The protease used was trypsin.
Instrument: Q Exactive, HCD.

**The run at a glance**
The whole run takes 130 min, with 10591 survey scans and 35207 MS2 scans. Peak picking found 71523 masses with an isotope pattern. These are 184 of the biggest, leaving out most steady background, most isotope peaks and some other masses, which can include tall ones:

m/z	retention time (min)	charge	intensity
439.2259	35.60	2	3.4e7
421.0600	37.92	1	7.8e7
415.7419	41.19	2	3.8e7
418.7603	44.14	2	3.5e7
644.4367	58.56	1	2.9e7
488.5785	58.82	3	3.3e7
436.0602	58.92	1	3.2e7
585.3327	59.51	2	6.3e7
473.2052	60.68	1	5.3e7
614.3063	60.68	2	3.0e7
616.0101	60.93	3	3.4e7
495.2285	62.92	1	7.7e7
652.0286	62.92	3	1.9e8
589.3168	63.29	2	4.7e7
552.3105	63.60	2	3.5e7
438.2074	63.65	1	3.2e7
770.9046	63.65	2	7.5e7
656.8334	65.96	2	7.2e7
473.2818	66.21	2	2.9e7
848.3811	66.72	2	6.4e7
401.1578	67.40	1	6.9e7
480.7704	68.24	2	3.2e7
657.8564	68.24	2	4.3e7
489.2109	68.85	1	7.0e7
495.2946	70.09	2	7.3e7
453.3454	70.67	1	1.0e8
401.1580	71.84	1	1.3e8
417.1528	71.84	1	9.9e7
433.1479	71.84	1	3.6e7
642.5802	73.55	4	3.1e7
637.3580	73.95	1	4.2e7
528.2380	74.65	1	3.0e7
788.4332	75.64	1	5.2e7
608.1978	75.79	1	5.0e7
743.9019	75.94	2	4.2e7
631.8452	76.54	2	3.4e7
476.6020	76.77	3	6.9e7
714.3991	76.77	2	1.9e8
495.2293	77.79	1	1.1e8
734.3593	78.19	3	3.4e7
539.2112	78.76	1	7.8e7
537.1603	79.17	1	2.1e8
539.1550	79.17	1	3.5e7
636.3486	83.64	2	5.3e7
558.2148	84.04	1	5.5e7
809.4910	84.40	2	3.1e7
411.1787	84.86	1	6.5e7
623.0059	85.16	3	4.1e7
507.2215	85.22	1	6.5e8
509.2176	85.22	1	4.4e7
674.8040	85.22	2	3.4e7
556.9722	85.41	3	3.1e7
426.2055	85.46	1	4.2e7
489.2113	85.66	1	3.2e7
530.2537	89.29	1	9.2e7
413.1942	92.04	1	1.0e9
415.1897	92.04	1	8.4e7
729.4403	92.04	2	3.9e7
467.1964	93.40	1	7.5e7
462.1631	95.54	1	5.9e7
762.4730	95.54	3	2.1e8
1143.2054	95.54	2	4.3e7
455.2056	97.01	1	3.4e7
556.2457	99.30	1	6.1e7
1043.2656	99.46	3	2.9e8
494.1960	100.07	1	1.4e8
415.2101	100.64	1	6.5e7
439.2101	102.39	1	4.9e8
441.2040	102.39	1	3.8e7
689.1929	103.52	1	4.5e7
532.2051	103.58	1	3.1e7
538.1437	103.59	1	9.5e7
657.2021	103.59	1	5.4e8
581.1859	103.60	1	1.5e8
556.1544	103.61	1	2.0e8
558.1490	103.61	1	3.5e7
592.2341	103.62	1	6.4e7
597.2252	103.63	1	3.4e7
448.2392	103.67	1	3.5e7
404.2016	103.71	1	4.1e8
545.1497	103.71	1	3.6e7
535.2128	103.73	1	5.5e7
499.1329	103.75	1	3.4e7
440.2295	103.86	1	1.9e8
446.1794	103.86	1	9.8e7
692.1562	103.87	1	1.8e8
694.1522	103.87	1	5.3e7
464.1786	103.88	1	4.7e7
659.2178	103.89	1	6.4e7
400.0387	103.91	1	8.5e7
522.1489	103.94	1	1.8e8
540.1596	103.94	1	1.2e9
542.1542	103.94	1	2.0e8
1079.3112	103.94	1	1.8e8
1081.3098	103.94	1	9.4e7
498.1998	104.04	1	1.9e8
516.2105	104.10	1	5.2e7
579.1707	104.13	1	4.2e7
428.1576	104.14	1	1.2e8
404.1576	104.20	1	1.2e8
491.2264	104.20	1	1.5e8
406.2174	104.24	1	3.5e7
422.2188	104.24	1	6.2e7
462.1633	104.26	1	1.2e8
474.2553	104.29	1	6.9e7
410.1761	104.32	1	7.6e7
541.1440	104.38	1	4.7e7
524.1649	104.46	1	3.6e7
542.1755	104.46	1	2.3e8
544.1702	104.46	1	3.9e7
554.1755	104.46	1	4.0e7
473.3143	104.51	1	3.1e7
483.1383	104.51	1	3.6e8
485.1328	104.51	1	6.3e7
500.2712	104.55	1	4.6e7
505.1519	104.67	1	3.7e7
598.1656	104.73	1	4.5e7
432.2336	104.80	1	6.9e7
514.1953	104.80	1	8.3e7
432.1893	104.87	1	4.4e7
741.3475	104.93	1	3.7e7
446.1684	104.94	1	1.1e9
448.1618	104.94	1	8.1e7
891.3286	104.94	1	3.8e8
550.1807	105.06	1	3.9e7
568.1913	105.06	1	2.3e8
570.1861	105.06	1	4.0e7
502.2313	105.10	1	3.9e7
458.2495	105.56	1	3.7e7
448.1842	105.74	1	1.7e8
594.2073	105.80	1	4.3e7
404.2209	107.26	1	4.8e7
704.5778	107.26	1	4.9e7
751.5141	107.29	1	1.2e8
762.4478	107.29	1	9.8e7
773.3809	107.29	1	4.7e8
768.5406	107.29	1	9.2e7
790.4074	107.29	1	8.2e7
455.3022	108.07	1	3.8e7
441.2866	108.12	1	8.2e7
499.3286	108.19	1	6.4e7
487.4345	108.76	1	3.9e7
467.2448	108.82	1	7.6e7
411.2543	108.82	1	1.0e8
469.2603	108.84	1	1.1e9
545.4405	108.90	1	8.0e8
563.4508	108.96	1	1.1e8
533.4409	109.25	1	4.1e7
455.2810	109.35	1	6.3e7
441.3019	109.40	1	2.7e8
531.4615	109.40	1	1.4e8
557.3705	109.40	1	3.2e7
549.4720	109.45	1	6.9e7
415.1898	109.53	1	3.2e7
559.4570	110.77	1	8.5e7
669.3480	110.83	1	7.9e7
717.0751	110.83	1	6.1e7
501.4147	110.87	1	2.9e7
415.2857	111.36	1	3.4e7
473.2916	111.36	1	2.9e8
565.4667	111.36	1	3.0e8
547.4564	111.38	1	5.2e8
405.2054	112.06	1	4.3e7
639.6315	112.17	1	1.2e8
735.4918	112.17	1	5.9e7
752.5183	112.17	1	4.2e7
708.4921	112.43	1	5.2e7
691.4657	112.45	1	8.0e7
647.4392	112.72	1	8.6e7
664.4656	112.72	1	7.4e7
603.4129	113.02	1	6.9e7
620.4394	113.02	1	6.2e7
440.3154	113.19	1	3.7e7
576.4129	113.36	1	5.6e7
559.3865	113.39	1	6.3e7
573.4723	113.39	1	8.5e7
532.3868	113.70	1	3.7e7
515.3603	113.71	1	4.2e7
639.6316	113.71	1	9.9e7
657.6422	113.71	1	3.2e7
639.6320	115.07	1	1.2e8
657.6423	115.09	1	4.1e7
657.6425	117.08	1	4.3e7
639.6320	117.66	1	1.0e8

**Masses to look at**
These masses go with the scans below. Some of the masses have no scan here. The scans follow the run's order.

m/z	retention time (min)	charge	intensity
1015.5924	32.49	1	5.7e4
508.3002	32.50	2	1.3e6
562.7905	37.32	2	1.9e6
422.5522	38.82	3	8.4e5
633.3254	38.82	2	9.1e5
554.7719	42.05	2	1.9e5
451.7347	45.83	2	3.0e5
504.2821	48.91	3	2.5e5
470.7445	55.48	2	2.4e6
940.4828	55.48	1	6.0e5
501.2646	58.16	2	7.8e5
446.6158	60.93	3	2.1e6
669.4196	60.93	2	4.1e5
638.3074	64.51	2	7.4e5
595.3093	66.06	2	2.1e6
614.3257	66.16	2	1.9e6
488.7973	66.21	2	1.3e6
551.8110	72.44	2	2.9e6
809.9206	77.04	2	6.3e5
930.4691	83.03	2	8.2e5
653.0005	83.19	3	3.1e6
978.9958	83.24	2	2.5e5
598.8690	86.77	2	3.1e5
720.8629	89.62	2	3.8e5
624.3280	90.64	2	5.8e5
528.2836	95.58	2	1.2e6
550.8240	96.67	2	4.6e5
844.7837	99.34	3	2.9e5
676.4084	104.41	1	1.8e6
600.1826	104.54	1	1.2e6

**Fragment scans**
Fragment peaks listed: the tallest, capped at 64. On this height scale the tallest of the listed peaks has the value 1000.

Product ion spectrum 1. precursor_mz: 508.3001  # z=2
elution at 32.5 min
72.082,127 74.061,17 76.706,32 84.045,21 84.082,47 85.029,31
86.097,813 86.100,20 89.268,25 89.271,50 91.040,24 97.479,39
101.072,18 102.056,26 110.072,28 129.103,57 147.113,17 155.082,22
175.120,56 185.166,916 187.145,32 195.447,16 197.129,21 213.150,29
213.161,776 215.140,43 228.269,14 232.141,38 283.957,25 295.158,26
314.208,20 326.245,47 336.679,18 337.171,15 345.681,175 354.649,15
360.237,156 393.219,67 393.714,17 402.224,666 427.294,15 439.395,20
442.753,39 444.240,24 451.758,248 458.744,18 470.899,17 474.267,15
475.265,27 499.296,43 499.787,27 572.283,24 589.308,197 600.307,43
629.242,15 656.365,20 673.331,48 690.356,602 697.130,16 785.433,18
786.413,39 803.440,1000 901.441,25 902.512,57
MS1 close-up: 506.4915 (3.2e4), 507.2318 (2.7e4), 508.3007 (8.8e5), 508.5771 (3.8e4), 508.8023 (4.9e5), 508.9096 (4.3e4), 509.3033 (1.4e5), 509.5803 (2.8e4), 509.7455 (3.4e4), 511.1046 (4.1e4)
Interpretation: IVITNDKGR [high]
Identified fragments: 175.120 y1, 232.141 y2, 360.237 y3, 475.265 y4, 589.308 y5, 295.158 y5(2+), 690.356 y6, 345.681 y6(2+), 803.440 y7, 402.224 y7(2+), 902.512 y8, 451.758 y8(2+), 213.161 b2, 326.245 b3, 427.294 b4, 656.365 b6, 572.283 y5-17, 673.331 y6-17, 336.679 y6-18(2+), 337.171 y6-17(2+), 785.433 y7-18, 786.413 y7-17, 393.219 y7-18(2+), 393.714 y7-17(2+), 442.753 y8-18(2+), 185.166 a2, 499.296 precursor-18(2+), 499.787 precursor-17(2+), 187.145 int. IT-28, 197.129 int. IT-18, 215.140 int. IT, 314.208 int. VIT, 72.082 imm V, 74.061 imm T, 84.082 imm K-17, 86.097 imm L/I

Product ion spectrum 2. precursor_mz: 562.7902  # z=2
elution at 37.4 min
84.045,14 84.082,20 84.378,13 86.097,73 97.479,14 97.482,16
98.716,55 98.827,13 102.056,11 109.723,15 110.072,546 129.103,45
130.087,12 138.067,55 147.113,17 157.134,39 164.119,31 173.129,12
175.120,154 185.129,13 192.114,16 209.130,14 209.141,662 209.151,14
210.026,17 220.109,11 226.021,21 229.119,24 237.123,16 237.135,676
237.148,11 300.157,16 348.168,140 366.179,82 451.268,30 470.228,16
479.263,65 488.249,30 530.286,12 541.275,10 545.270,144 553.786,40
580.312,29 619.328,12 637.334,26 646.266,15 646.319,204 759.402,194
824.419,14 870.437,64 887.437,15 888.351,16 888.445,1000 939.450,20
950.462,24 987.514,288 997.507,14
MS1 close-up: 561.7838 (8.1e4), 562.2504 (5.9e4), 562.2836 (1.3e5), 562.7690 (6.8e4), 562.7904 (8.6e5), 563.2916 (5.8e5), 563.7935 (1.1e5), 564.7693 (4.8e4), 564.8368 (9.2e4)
Interpretation: HVEITGPTDR [high]
Identified fragments: 175.120 y1, 488.249 y4, 545.270 y5, 646.319 y6, 759.402 y7, 888.445 y8, 987.514 y9, 237.135 b2, 366.179 b3, 479.263 b4, 580.312 b5, 637.334 b6, 950.462 b9, 870.437 y8-18, 348.168 b3-18, 619.328 b6-18, 209.141 a2, 451.268 a4, 553.786 precursor-18(2+), 229.119 int. VE, 84.045 imm E-18, 86.097 imm L/I, 102.056 imm E, 110.072 imm H

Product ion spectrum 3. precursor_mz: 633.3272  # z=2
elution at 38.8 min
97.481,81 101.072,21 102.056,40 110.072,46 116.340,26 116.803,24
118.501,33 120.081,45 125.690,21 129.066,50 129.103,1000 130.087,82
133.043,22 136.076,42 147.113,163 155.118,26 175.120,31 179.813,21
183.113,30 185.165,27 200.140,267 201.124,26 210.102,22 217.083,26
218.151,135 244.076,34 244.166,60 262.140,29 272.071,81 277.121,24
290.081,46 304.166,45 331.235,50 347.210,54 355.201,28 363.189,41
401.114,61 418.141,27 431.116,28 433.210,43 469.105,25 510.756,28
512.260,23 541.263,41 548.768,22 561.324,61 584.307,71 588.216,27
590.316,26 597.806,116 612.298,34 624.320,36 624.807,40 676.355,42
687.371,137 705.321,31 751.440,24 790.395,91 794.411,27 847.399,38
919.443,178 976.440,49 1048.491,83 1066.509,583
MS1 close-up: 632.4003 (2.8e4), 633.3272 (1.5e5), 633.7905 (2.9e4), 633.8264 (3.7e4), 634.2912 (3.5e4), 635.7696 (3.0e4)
Interpretation: AKFENDTEIAK [high]
Identified fragments: 147.113 y1, 218.151 y2, 331.235 y3, 561.324 y5, 676.355 y6, 790.395 y7, 919.443 y8, 1066.509 y9, 597.806 y10(2+), 200.140 b2, 347.210 b3, 705.321 b6, 1048.491 b9, 129.103 y1-18, 130.087 y1-17, 201.124 y2-17, 183.113 b2-17, 624.320 precursor-18(2+), 624.807 precursor-17(2+), 217.083 int. DT, 277.121 int. FE, 102.056 imm E, 120.081 imm F

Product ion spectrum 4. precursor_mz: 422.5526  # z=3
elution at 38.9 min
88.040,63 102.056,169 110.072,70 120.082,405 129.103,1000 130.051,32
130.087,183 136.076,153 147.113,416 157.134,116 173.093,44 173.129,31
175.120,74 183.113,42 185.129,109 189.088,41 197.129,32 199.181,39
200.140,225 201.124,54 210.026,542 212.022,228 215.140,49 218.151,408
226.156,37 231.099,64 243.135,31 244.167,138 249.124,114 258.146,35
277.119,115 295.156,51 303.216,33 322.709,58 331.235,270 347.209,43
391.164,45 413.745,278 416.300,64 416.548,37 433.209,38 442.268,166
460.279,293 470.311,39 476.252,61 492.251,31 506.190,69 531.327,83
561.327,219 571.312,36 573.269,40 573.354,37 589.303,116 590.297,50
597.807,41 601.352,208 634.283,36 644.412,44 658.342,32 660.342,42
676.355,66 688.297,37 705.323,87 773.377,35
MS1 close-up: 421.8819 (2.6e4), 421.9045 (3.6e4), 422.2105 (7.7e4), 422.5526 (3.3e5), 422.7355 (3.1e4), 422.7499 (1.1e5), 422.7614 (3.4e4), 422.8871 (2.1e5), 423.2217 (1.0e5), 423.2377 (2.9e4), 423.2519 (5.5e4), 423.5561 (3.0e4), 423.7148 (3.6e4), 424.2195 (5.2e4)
The same neutral mass as scan 3, at another charge and at about the same time. Shared peaks include scan 3's b3, b6, y1, y2, y3, y5, y6 and y10(2+).
Interpretation: AKFENDTEIAK [high]
Identified fragments: 147.113 y1, 218.151 y2, 331.235 y3, 460.279 y4, 561.327 y5, 676.355 y6, 597.807 y10(2+), 200.140 b2, 347.209 b3, 476.252 b4, 590.297 b5, 705.323 b6, 129.103 y1-18, 130.087 y1-17, 201.124 y2-17, 442.268 y4-18, 658.342 y6-18, 773.377 y7-17, 183.113 b2-17, 573.269 b5-17, 688.297 b6-17, 416.548 precursor-18(3+), 157.134 int. IA-28, 185.129 int. IA, 215.140 int. EI-28, 231.099 int. TE, 243.135 int. EI, 249.124 int. FE-28, 277.119 int. FE, 391.164 int. FEN, 506.190 int. FEND, 88.040 imm D, 102.056 imm E, 120.082 imm F

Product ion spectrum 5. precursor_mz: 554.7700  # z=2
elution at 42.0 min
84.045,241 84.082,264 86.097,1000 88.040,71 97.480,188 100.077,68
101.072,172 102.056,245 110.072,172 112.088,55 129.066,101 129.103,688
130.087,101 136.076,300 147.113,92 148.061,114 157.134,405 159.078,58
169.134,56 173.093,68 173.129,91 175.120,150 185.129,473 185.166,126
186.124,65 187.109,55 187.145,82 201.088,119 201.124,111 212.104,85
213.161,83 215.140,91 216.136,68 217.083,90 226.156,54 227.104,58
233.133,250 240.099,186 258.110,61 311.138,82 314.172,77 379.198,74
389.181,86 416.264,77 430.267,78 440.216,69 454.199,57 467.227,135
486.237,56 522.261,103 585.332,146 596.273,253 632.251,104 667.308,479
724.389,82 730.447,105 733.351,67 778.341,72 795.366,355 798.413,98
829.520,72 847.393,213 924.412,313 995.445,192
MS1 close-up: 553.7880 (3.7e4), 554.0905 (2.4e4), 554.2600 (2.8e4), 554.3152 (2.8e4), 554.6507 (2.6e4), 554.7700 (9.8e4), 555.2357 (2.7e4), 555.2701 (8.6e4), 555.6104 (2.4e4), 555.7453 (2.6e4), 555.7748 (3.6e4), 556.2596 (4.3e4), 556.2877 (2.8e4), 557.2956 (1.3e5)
Interpretation: LAEQAERYE [high]
Identified fragments: 148.061 y1, 467.227 y3, 596.273 y4, 667.308 y5, 795.366 y6, 924.412 y7, 995.445 y8, 185.129 b2, 314.172 b3, 798.413 b7, 778.341 y6-17, 389.181 y6-18(2+), 454.199 y7-17(2+), 157.134 a2, 173.093 int. AE-28, 201.088 int. AE, 240.099 int. EQ-18, 258.110 int. EQ, 84.045 imm E-18, 86.097 imm L/I, 101.072 imm Q, 102.056 imm E, 112.088 imm R-17, 136.076 imm Y

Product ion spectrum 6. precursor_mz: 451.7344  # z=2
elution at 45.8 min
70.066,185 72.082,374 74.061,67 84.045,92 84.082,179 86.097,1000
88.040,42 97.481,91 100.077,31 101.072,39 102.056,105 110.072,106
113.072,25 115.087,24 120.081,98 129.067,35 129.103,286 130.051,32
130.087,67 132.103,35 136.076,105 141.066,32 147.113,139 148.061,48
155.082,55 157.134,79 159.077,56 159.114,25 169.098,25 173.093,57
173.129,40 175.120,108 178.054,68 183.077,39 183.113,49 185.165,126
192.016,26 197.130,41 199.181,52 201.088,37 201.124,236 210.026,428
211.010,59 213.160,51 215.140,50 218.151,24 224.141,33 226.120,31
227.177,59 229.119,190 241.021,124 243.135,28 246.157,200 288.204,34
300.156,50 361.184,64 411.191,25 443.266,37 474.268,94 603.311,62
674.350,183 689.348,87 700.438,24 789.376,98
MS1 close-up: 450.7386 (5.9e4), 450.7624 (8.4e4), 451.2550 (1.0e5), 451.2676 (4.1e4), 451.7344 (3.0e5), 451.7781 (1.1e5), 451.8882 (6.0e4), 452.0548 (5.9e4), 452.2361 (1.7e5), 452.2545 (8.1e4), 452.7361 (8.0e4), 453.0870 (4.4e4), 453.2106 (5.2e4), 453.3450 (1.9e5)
Interpretation: LDAELDAR [high]
Identified fragments: 175.120 y1, 246.157 y2, 361.184 y3, 474.268 y4, 603.311 y5, 674.350 y6, 789.376 y7, 229.119 b2, 300.156 b3, 411.191 b4-18, 201.124 a2, 84.045 imm E-18, 86.097 imm L/I, 88.040 imm D, 102.056 imm E

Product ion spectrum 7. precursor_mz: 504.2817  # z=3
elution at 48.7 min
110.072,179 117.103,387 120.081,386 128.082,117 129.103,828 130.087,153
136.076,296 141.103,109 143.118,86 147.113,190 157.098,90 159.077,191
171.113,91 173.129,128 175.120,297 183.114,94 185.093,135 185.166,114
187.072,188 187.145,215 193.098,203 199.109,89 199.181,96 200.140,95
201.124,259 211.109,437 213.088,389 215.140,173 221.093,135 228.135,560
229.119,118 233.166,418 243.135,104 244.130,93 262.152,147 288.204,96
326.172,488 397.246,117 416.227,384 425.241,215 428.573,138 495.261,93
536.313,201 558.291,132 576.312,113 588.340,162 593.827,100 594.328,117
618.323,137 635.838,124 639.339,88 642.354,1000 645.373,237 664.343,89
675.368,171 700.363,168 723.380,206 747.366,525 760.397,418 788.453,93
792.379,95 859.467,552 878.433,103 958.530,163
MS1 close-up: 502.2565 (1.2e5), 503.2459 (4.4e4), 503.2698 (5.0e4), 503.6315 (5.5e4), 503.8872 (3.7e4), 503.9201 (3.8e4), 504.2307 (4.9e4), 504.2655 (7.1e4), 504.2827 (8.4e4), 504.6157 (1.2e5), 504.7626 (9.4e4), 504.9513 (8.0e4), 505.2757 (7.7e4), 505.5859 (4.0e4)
Interpretation: VQPDLVVDTKPSGR [high]
Identified fragments: 175.120 y1, 416.227 y4, 645.373 y6, 760.397 y7, 859.467 y8, 958.530 y9, 536.313 y10(2+), 593.827 y11(2+), 642.354 y12(2+), 428.573 y12(3+), 228.135 b2, 211.109 b2-17, 200.140 a2, 326.172 int. PDL, 425.241 int. PDLV, 639.339 int. PDLVVD, 594.328 y11(2+)+i

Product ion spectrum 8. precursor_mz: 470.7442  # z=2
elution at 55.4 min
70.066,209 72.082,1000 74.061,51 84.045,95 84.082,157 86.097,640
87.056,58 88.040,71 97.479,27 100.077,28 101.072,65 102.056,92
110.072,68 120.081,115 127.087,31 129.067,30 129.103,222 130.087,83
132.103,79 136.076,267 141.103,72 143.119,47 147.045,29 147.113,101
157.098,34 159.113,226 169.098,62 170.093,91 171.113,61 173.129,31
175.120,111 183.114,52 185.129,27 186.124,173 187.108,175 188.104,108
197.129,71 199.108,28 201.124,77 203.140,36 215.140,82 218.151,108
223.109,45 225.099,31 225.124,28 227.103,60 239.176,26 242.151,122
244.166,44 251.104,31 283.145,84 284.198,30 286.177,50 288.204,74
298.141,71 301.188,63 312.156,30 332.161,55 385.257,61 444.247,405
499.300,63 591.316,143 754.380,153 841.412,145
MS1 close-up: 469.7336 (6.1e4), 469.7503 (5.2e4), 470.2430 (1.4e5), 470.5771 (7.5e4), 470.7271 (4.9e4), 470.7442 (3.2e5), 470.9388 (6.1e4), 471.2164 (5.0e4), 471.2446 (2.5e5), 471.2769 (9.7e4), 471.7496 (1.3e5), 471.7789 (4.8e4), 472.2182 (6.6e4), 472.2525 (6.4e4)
Interpretation: VSYFPEAK [high]
Identified fragments: 147.113 y1, 218.151 y2, 444.247 y4, 591.316 y5, 754.380 y6, 841.412 y7, 187.108 b2, 129.103 y1-18, 130.087 y1-17, 201.124 y2-17, 169.098 b2-18, 332.161 b3-18, 159.113 a2, 199.108 int. PE-28, 223.109 int. SY-28, 227.103 int. PE, 251.104 int. SY, 298.141 int. PEA, 70.066 imm P, 72.082 imm V, 84.045 imm E-18, 84.082 imm K-17, 102.056 imm E, 120.081 imm F, 136.076 imm Y

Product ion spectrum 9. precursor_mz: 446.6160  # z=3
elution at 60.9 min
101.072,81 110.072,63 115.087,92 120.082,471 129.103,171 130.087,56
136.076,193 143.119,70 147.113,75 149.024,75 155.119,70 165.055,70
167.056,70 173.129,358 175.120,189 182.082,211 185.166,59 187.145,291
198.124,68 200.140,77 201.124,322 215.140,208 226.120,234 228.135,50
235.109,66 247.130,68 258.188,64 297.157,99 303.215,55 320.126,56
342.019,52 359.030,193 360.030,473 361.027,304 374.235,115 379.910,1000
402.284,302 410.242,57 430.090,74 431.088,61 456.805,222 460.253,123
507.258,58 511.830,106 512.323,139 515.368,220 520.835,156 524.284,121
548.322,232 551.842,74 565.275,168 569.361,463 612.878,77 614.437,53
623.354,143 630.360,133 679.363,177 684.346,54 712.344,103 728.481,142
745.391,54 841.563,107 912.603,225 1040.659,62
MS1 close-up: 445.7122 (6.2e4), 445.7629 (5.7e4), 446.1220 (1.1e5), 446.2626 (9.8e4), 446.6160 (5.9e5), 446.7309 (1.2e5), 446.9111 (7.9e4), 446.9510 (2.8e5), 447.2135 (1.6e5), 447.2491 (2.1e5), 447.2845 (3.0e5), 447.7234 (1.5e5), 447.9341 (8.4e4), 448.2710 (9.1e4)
Interpretation: LSPQALNVIVKR [high]
Identified fragments: 175.120 y1, 303.215 y2, 402.284 y3, 515.368 y4, 258.188 y4(2+), 614.437 y5, 728.481 y6, 841.563 y7, 912.603 y8, 456.805 y8(2+), 1040.659 y9, 520.835 y9(2+), 569.361 y10(2+), 379.910 y10(3+), 612.878 y11(2+), 201.124 b2, 512.323 y9-17(2+), 173.129 a2, 297.157 int. PQA, 410.242 int. PQAL, 524.284 int. PQALN, 623.354 int. PQALNV, 101.072 imm Q

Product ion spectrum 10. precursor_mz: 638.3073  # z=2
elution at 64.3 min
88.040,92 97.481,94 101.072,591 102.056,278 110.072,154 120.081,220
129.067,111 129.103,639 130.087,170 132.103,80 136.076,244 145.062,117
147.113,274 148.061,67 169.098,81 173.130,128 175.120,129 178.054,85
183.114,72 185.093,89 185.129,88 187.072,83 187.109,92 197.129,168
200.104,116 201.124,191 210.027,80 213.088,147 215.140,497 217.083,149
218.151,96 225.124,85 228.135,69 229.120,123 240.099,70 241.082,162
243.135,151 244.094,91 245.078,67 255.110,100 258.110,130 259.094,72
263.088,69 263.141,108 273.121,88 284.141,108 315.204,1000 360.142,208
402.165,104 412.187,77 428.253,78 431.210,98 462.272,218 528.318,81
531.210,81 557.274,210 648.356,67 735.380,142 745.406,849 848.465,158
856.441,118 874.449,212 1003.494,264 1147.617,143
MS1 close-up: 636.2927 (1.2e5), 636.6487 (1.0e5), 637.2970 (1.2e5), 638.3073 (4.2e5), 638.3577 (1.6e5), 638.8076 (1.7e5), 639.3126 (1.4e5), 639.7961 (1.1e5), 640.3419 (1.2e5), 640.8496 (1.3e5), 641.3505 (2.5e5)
Interpretation: GSQEEPWFPAK [high]
Identified fragments: 147.113 y1, 218.151 y2, 315.204 y3, 462.272 y4, 648.356 y5, 745.406 y6, 874.449 y7, 1003.494 y8, 145.062 b2, 273.121 b3, 402.165 b4, 531.210 b5, 129.103 y1-18, 130.087 y1-17, 201.124 y2-17, 856.441 y7-18, 557.274 y9-18(2+), 255.110 b3-18, 431.210 int. PWF, 101.072 imm Q, 102.056 imm E, 120.081 imm F

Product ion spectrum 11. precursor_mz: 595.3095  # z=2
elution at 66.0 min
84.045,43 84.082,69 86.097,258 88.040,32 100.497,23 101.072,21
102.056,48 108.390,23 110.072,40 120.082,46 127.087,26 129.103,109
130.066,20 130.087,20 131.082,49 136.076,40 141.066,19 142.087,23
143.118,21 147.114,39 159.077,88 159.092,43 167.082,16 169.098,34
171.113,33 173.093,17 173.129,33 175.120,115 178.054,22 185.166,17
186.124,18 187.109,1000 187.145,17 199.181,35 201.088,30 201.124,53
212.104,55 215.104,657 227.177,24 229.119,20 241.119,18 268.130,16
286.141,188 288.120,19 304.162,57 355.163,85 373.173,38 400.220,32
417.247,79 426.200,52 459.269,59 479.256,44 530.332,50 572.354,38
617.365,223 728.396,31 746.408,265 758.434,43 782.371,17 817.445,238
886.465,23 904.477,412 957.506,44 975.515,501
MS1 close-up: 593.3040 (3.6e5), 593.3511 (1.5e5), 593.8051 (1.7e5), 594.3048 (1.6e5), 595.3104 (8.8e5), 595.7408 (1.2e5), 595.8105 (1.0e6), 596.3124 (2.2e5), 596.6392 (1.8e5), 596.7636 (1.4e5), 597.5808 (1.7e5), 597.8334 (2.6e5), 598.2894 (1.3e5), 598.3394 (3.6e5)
Interpretation: DVASAESLLER [high]
Identified fragments: 175.120 y1, 304.162 y2, 417.247 y3, 530.332 y4, 617.365 y5, 746.408 y6, 817.445 y7, 904.477 y8, 975.515 y9, 215.104 b2, 286.141 b3, 373.173 b4, 400.220 y3-17, 728.396 y6-18, 957.506 y9-18, 479.256 y9-18(2+), 268.130 b3-18, 355.163 b4-18, 426.200 b5-18, 88.040 a1, 187.109 a2, 131.082 int. AS-28, 141.066 int. AS-18, 143.118 int. VA-28, 159.077 int. AS, 171.113 int. VA, 173.093 int. AE-28, 173.129 int. SL-28, 199.181 int. LL-28, 201.088 int. AE, 201.124 int. SL, 227.177 int. LL, 288.120 int. SAE, 84.045 imm E-18, 86.097 imm L/I, 102.056 imm E

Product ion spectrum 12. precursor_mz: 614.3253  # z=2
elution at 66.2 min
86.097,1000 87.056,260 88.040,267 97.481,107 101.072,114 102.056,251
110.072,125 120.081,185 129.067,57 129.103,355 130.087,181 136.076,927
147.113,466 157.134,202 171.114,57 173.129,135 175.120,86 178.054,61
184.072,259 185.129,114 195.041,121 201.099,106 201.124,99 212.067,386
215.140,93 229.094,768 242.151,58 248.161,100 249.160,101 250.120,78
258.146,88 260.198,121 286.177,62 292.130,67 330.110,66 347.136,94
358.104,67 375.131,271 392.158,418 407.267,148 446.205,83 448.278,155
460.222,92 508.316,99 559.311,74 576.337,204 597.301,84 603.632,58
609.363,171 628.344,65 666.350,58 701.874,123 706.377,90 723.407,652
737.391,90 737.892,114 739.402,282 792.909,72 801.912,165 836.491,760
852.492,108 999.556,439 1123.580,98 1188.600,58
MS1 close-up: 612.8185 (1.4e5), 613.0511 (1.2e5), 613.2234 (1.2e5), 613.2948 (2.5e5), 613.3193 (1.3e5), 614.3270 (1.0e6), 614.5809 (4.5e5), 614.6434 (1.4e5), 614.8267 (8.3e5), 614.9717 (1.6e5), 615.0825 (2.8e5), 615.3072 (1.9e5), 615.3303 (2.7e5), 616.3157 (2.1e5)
Interpretation: NNYLNTTFIK [high]
Identified fragments: 147.113 y1, 260.198 y2, 407.267 y3, 508.316 y4, 609.363 y5, 723.407 y6, 836.491 y7, 999.556 y8, 229.094 b2, 392.158 b3, 129.103 y1-18, 130.087 y1-17, 706.377 y6-17, 212.067 b2-17, 375.131 b3-17, 87.056 a1, 201.099 a2, 86.097 imm L/I, 120.081 imm F, 136.076 imm Y

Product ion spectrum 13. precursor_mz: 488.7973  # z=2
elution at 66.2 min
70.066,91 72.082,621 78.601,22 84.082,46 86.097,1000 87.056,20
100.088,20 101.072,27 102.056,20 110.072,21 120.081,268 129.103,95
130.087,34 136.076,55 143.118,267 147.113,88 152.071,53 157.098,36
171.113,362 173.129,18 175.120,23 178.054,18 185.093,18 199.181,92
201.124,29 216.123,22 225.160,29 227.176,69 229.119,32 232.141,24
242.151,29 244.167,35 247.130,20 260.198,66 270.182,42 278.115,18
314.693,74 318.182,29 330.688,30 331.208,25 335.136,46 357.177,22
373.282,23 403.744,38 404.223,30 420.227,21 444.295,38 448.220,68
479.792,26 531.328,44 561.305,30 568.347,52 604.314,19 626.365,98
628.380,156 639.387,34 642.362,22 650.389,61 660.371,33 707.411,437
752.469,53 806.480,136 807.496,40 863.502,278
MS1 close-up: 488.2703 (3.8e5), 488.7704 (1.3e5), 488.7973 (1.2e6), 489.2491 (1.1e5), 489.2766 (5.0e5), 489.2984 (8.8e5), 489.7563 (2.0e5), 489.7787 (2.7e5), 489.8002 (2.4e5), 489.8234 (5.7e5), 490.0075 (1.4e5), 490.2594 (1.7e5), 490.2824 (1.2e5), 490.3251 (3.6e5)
Interpretation: LGVGYNILK [high]
Identified fragments: 147.113 y1, 260.198 y2, 373.282 y3, 244.167 y4(2+), 650.389 y5, 707.411 y6, 806.480 y7, 403.744 y7(2+), 863.502 y8, 171.113 b2, 270.182 b3, 604.314 b6, 129.103 y1-18, 130.087 y1-17, 143.118 a2, 479.792 precursor-18(2+), 157.098 int. GV, 199.181 int. IL-28, 227.176 int. IL, 278.115 int. YN, 335.136 int. GYN, 448.220 int. GYNI, 72.082 imm V, 84.082 imm K-17, 86.097 imm L/I, 87.056 imm N, 136.076 imm Y

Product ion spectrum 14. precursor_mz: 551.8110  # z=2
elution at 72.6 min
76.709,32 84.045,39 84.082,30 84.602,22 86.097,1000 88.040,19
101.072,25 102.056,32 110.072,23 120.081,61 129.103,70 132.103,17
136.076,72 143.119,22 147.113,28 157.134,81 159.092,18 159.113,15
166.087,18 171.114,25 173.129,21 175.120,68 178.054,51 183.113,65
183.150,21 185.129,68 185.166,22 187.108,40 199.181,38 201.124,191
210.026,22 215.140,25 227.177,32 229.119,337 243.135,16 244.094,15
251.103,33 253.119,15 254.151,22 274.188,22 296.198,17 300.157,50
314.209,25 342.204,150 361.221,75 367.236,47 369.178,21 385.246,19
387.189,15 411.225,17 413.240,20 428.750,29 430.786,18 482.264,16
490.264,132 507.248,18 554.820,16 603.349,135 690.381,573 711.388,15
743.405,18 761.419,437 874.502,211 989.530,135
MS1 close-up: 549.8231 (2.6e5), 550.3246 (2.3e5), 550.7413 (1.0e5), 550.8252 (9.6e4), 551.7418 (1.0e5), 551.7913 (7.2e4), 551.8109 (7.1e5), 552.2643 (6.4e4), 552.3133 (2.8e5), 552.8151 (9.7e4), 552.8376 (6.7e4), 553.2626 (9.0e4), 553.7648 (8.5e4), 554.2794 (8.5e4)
Interpretation: LDLASLESVR [high]
Identified fragments: 175.120 y1, 274.188 y2, 361.221 y3, 490.264 y4, 603.349 y5, 690.381 y6, 761.419 y7, 874.502 y8, 989.530 y9, 229.119 b2, 342.204 b3, 413.240 b4, 743.405 y7-18, 428.750 y8-18(2+), 482.264 b5-18, 201.124 a2, 314.209 a3, 385.246 a4, 157.134 int. LA-28, 159.113 int. SV-28, 185.129 int. LA, 187.108 int. SV, 215.140 int. LE-28, 243.135 int. LE, 300.157 int. DLA, 387.189 int. DLAS, 84.045 imm E-18, 86.097 imm L/I, 88.040 imm D, 102.056 imm E

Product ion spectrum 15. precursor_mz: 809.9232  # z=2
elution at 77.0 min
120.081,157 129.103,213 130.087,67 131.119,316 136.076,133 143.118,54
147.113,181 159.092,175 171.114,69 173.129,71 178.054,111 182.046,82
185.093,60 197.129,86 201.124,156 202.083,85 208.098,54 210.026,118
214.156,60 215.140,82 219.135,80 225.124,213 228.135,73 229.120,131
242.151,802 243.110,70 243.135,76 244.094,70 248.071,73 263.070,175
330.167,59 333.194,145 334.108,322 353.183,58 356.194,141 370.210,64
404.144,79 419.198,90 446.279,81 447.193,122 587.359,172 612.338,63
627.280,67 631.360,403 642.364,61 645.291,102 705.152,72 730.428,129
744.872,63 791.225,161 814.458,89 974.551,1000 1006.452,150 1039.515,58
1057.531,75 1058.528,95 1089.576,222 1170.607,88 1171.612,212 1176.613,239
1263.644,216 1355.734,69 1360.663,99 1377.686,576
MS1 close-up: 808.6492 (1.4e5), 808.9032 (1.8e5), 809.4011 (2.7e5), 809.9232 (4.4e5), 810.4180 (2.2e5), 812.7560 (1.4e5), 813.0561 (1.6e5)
Interpretation: LQNSSDPFVGQLWK [fairly high]
Identified fragments: 147.113 y1, 333.194 y2, 446.279 y3, 631.360 y5, 730.428 y6, 974.551 y8, 1089.576 y9, 1176.613 y10, 1263.644 y11, 1377.686 y12, 242.151 b2, 356.194 b3, 645.291 b6, 129.103 y1-18, 130.087 y1-17, 1360.663 y12-17, 225.124 b2-17, 627.280 b6-18, 214.156 a2, 202.083 int. NS, 243.110 int. QN, 404.144 int. NSSD, 447.193 int. SDPF, 642.364 int. PFVGQL, 120.081 imm F, 159.092 imm W

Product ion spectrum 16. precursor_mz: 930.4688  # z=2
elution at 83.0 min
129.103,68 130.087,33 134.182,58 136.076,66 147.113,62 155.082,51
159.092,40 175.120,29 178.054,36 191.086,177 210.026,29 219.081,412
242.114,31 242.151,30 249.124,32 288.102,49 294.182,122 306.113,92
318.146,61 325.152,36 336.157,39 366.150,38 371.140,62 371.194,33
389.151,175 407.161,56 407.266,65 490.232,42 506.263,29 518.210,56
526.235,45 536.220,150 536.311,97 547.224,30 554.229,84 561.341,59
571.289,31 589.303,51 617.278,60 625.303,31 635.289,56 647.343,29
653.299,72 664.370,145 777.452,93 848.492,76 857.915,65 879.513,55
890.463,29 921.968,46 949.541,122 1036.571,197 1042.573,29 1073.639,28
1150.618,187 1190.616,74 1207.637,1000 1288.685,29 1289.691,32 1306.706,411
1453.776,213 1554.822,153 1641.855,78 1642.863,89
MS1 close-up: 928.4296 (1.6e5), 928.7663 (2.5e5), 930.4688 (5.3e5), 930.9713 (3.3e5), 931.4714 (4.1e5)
Interpretation: M[Oxidation]SATFVGNSTAIQELFK [fairly high] / M[Oxidation]ASTFVGNSTAIQELFK [very low]
Two adjacent residues could be the other way round.
Identified fragments (first sequence): 147.113 y1, 294.182 y2, 407.266 y3, 536.311 y4, 664.370 y5, 777.452 y6, 848.492 y7, 949.541 y8, 1036.571 y9, 1150.618 y10, 1207.637 y11, 1306.706 y12, 1453.776 y13, 1554.822 y14, 306.113 b3, 407.161 b4, 554.229 b5, 653.299 b6, 129.103 y1-18, 130.087 y1-17, 647.343 y5-17, 1190.616 y11-17, 1288.685 y12-18, 242.114 b3-64, 288.102 b3-18, 389.151 b4-18, 490.232 b5-64, 536.220 b5-18, 589.303 b6-64, 635.289 b6-18, 526.235 a5, 625.303 a6, 242.151 int. IQ, 249.124 int. TF, 371.194 int. IQE, 1289.691 y12-18+i

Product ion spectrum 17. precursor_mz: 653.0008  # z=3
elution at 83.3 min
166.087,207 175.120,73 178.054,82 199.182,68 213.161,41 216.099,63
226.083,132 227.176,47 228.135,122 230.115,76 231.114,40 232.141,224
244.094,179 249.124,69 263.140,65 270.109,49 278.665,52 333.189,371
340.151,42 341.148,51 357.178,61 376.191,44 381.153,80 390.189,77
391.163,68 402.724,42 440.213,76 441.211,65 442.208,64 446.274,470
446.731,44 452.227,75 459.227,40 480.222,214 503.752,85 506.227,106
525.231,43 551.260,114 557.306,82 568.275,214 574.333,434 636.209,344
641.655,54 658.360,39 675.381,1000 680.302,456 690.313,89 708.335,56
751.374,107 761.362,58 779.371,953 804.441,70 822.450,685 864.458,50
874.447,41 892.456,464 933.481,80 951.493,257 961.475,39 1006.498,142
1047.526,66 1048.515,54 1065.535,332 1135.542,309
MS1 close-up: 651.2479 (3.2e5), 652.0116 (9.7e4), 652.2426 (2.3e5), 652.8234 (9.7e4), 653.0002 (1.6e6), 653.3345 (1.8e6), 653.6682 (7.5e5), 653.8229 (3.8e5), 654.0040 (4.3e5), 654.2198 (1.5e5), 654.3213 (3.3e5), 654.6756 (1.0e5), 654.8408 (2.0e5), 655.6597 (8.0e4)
Interpretation: AGDHVAEVLNEFTQLTGR [high]
Identified fragments: 175.120 y1, 232.141 y2, 333.189 y3, 446.274 y4, 574.333 y5, 675.381 y6, 822.450 y7, 951.493 y8, 1065.535 y9, 244.094 b3, 381.153 b4, 480.222 b5, 551.260 b6, 680.302 b7, 779.371 b8, 390.189 b8(2+), 892.456 b9, 446.731 b9(2+), 1006.498 b10, 503.752 b10(2+), 1135.542 b11, 568.275 b11(2+), 557.306 y5-17, 278.665 y5-18(2+), 658.360 y6-17, 804.441 y7-18, 402.724 y7-18(2+), 933.481 y8-18, 1047.526 y9-18, 1048.515 y9-17, 226.083 b3-18, 761.362 b8-18, 874.447 b9-18, 216.099 a3, 452.227 a5, 751.374 a8, 864.458 a9, 213.161 int. VL, 228.135 int. LN, 230.115 int. TQ, 231.114 int. FT-18, 249.124 int. FT, 357.178 int. LNE, 391.163 int. NEF, 506.227 int. EFTQ

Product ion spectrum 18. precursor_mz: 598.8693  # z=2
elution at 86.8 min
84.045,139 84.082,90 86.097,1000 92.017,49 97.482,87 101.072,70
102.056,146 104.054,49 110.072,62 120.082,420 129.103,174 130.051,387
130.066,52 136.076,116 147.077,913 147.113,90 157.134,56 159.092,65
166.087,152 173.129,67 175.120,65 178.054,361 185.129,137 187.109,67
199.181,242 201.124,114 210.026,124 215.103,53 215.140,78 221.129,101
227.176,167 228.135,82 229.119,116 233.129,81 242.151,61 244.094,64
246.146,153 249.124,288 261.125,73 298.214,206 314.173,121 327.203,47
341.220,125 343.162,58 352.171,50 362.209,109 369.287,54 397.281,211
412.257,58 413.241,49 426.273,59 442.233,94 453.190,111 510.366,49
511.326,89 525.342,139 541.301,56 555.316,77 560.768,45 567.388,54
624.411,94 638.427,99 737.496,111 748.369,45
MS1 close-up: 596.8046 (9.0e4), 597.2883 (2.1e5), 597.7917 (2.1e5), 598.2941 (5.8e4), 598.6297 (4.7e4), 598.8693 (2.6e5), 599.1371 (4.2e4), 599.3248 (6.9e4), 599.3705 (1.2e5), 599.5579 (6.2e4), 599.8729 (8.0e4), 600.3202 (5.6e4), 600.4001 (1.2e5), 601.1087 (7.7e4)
Interpretation: IIAVIGAVVDVQ [high]
Identified fragments: 147.077 y1, 246.146 y2, 227.176 b2, 298.214 b3, 397.281 b4, 510.366 b5, 567.388 b6, 638.427 b7, 737.496 b8, 130.051 y1-17, 228.135 y2-18, 229.119 y2-17, 343.162 y3-18, 442.233 y4-18, 541.301 y5-18, 199.181 a2, 369.287 a4, 157.134 int. IA-28, 185.129 int. IA, 187.109 int. VD-28, 215.103 int. VD, 242.151 int. IGA, 314.173 int. VVD, 327.203 int. GAVV, 341.220 int. AVIG, 413.241 int. VVDV, 84.045 imm Q-17, 86.097 imm L/I, 101.072 imm Q

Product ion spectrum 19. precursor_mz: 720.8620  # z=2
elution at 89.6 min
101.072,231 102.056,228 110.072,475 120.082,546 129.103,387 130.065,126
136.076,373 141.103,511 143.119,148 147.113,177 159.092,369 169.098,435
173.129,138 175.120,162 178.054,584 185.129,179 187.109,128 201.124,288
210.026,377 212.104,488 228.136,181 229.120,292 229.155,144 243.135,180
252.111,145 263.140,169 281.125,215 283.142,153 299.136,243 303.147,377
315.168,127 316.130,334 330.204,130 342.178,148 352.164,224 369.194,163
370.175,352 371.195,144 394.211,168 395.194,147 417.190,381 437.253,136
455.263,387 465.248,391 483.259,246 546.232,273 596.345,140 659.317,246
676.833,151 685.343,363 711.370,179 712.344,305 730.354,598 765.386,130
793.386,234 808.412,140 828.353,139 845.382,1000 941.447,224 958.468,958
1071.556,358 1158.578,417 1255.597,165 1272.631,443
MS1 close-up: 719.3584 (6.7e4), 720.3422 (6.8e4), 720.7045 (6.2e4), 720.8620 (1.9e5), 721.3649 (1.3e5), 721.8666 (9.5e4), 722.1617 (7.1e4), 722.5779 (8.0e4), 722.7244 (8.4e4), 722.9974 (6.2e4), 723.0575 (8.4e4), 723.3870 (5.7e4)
Interpretation: APNSLLDALENHF [high]
Identified fragments: 303.147 y2, 417.190 y3, 546.232 y4, 659.317 y5, 730.354 y6, 845.382 y7, 958.468 y8, 1071.556 y9, 1158.578 y10, 1272.631 y11, 685.343 y12(2+), 169.098 b2, 283.142 b3, 370.175 b4, 483.259 b5, 596.345 b6, 711.370 b7, 828.353 y7-17, 941.447 y8-17, 1255.597 y11-17, 676.833 y12-17(2+), 352.164 b4-18, 465.248 b5-18, 765.386 b8-17, 141.103 a2, 342.178 a4, 455.263 a5, 712.344 precursor-17(2+), 173.129 int. SL-28, 185.129 int. AL, 201.124 int. SL, 212.104 int. PN, 229.120 int. LD, 243.135 int. LE, 252.111 int. NH, 281.125 int. PNS-18, 299.136 int. PNS, 315.168 int. NSL, 102.056 imm E, 110.072 imm H, 120.082 imm F

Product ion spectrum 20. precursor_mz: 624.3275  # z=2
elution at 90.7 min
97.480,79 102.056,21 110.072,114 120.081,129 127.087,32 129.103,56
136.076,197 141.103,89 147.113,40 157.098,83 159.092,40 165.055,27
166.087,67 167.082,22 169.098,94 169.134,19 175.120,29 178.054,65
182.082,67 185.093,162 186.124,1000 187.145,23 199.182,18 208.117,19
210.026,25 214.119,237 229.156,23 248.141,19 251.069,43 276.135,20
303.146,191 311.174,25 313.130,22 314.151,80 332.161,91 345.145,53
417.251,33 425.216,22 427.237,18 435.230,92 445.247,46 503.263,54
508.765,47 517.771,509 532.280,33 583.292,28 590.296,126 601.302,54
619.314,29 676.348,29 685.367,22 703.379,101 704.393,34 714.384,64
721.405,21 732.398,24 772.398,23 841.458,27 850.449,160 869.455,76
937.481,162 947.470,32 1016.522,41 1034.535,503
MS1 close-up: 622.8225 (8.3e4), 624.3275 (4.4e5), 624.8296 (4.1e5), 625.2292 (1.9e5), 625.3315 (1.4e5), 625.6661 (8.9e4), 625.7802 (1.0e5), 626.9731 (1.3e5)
Interpretation: NVPSFLSSIHF [high]
Identified fragments: 166.087 y1, 303.146 y2, 503.263 y4, 590.296 y5, 703.379 y6, 850.449 y7, 937.481 y8, 1034.535 y9, 517.771 y9(2+), 214.119 b2, 311.174 b3, 685.367 y6-18, 1016.522 y9-18, 508.765 y9-18(2+), 186.124 a2, 157.098 int. PS-28, 167.082 int. PS-18, 185.093 int. PS, 314.151 int. PSF-18, 332.161 int. PSF, 425.216 int. SSIH, 445.247 int. PSFL, 532.280 int. PSFLS, 619.314 int. PSFLSS, 110.072 imm H, 120.081 imm F

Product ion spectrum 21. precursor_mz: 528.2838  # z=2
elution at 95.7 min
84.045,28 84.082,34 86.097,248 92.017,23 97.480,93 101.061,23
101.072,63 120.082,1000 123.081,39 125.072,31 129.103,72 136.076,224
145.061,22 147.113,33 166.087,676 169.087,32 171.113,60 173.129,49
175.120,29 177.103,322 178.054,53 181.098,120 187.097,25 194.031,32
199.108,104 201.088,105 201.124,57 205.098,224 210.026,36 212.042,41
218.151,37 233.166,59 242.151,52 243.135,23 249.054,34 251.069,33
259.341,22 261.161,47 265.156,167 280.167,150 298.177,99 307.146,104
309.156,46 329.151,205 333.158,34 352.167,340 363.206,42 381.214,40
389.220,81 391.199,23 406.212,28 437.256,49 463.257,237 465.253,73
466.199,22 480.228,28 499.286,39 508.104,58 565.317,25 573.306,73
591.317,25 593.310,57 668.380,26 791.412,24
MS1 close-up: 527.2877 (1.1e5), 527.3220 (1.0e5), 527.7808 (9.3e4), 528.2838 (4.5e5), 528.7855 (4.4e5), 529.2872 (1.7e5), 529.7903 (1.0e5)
Interpretation: GFFIQPTVF [high]
Identified fragments: 166.087 y1, 265.156 y2, 463.257 y4, 591.317 y5, 205.098 b2, 352.167 b3, 465.253 b4, 593.310 b5, 791.412 b7, 573.306 y5-18, 177.103 a2, 437.256 a4, 565.317 a5, 171.113 int. PT-28, 173.129 int. TV-28, 181.098 int. PT-18, 199.108 int. PT, 201.124 int. TV, 233.166 int. FI-28, 242.151 int. IQ, 261.161 int. FI, 280.167 int. PTV-18, 298.177 int. PTV, 389.220 int. FIQ, 84.045 imm Q-17, 86.097 imm L/I, 101.072 imm Q, 120.082 imm F

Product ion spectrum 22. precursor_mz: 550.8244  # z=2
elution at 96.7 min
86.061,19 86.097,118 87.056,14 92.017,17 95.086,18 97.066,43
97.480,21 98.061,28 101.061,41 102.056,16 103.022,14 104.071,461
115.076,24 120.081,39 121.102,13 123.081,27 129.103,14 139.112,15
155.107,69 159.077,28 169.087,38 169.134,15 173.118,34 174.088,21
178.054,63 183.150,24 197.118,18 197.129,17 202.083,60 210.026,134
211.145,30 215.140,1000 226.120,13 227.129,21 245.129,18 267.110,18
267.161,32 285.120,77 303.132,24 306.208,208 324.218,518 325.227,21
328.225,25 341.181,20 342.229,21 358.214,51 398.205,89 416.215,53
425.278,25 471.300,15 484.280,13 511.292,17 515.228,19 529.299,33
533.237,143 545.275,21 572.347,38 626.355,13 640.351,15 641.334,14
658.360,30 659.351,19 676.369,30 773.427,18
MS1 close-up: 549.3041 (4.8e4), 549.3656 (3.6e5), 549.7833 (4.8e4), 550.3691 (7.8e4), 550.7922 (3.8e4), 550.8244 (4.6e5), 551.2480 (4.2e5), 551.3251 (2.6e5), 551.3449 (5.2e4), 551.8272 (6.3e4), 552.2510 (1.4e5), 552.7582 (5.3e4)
Interpretation: NSTIIFPLPV [high]
Identified fragments: 215.140 y2, 328.225 y3, 425.278 y4, 572.347 y5, 202.083 b2, 303.132 b3, 416.215 b4, 529.299 b5, 676.369 b6, 773.427 b7, 197.129 y2-18, 285.120 b3-18, 398.205 b4-18, 511.292 b5-18, 658.360 b6-18, 87.056 a1, 174.088 a2, 183.150 int. PL-28, 211.145 int. PL, 245.129 int. FP, 358.214 int. IFP, 471.300 int. IIFP, 86.097 imm L/I, 120.081 imm F

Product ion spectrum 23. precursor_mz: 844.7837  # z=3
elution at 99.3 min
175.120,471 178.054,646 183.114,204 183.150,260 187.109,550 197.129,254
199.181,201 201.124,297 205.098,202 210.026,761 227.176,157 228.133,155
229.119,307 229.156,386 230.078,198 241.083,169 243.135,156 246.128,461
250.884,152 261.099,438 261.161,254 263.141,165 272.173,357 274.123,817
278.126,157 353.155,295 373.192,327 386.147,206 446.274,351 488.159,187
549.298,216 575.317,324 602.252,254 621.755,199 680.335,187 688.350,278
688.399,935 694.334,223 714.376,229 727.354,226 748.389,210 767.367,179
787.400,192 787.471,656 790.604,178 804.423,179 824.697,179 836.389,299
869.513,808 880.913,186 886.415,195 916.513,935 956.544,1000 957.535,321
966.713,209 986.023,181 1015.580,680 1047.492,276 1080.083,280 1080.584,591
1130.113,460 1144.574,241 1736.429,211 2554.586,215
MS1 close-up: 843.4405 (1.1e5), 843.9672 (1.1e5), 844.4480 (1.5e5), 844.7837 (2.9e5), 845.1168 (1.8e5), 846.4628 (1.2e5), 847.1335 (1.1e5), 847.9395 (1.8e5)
Interpretation: unknown

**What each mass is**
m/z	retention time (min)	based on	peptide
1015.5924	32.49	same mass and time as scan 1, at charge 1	IVITNDKGR
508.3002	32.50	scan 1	IVITNDKGR
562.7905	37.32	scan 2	HVEITGPTDR
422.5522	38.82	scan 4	AKFENDTEIAK
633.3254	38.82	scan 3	AKFENDTEIAK
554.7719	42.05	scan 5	LAEQAERYE
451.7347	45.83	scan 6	LDAELDAR
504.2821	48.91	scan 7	VQPDLVVDTKPSGR
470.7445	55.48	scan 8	VSYFPEAK
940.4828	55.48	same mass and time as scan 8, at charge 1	VSYFPEAK
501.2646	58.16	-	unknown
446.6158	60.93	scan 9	LSPQALNVIVKR
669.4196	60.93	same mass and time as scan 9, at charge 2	LSPQALNVIVKR
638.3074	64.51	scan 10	GSQEEPWFPAK
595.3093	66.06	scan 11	DVASAESLLER
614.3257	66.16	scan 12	NNYLNTTFIK
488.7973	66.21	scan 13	LGVGYNILK
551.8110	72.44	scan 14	LDLASLESVR
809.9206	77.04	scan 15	LQNSSDPFVGQLWK
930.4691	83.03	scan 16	M[Oxidation]SATFVGNSTAIQELFK
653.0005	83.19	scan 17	AGDHVAEVLNEFTQLTGR
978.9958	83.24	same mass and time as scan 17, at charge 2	AGDHVAEVLNEFTQLTGR
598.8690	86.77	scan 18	IIAVIGAVVDVQ
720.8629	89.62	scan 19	APNSLLDALENHF
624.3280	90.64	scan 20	NVPSFLSSIHF
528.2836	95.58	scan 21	GFFIQPTVF
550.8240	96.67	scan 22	NSTIIFPLPV
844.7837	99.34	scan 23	unknown
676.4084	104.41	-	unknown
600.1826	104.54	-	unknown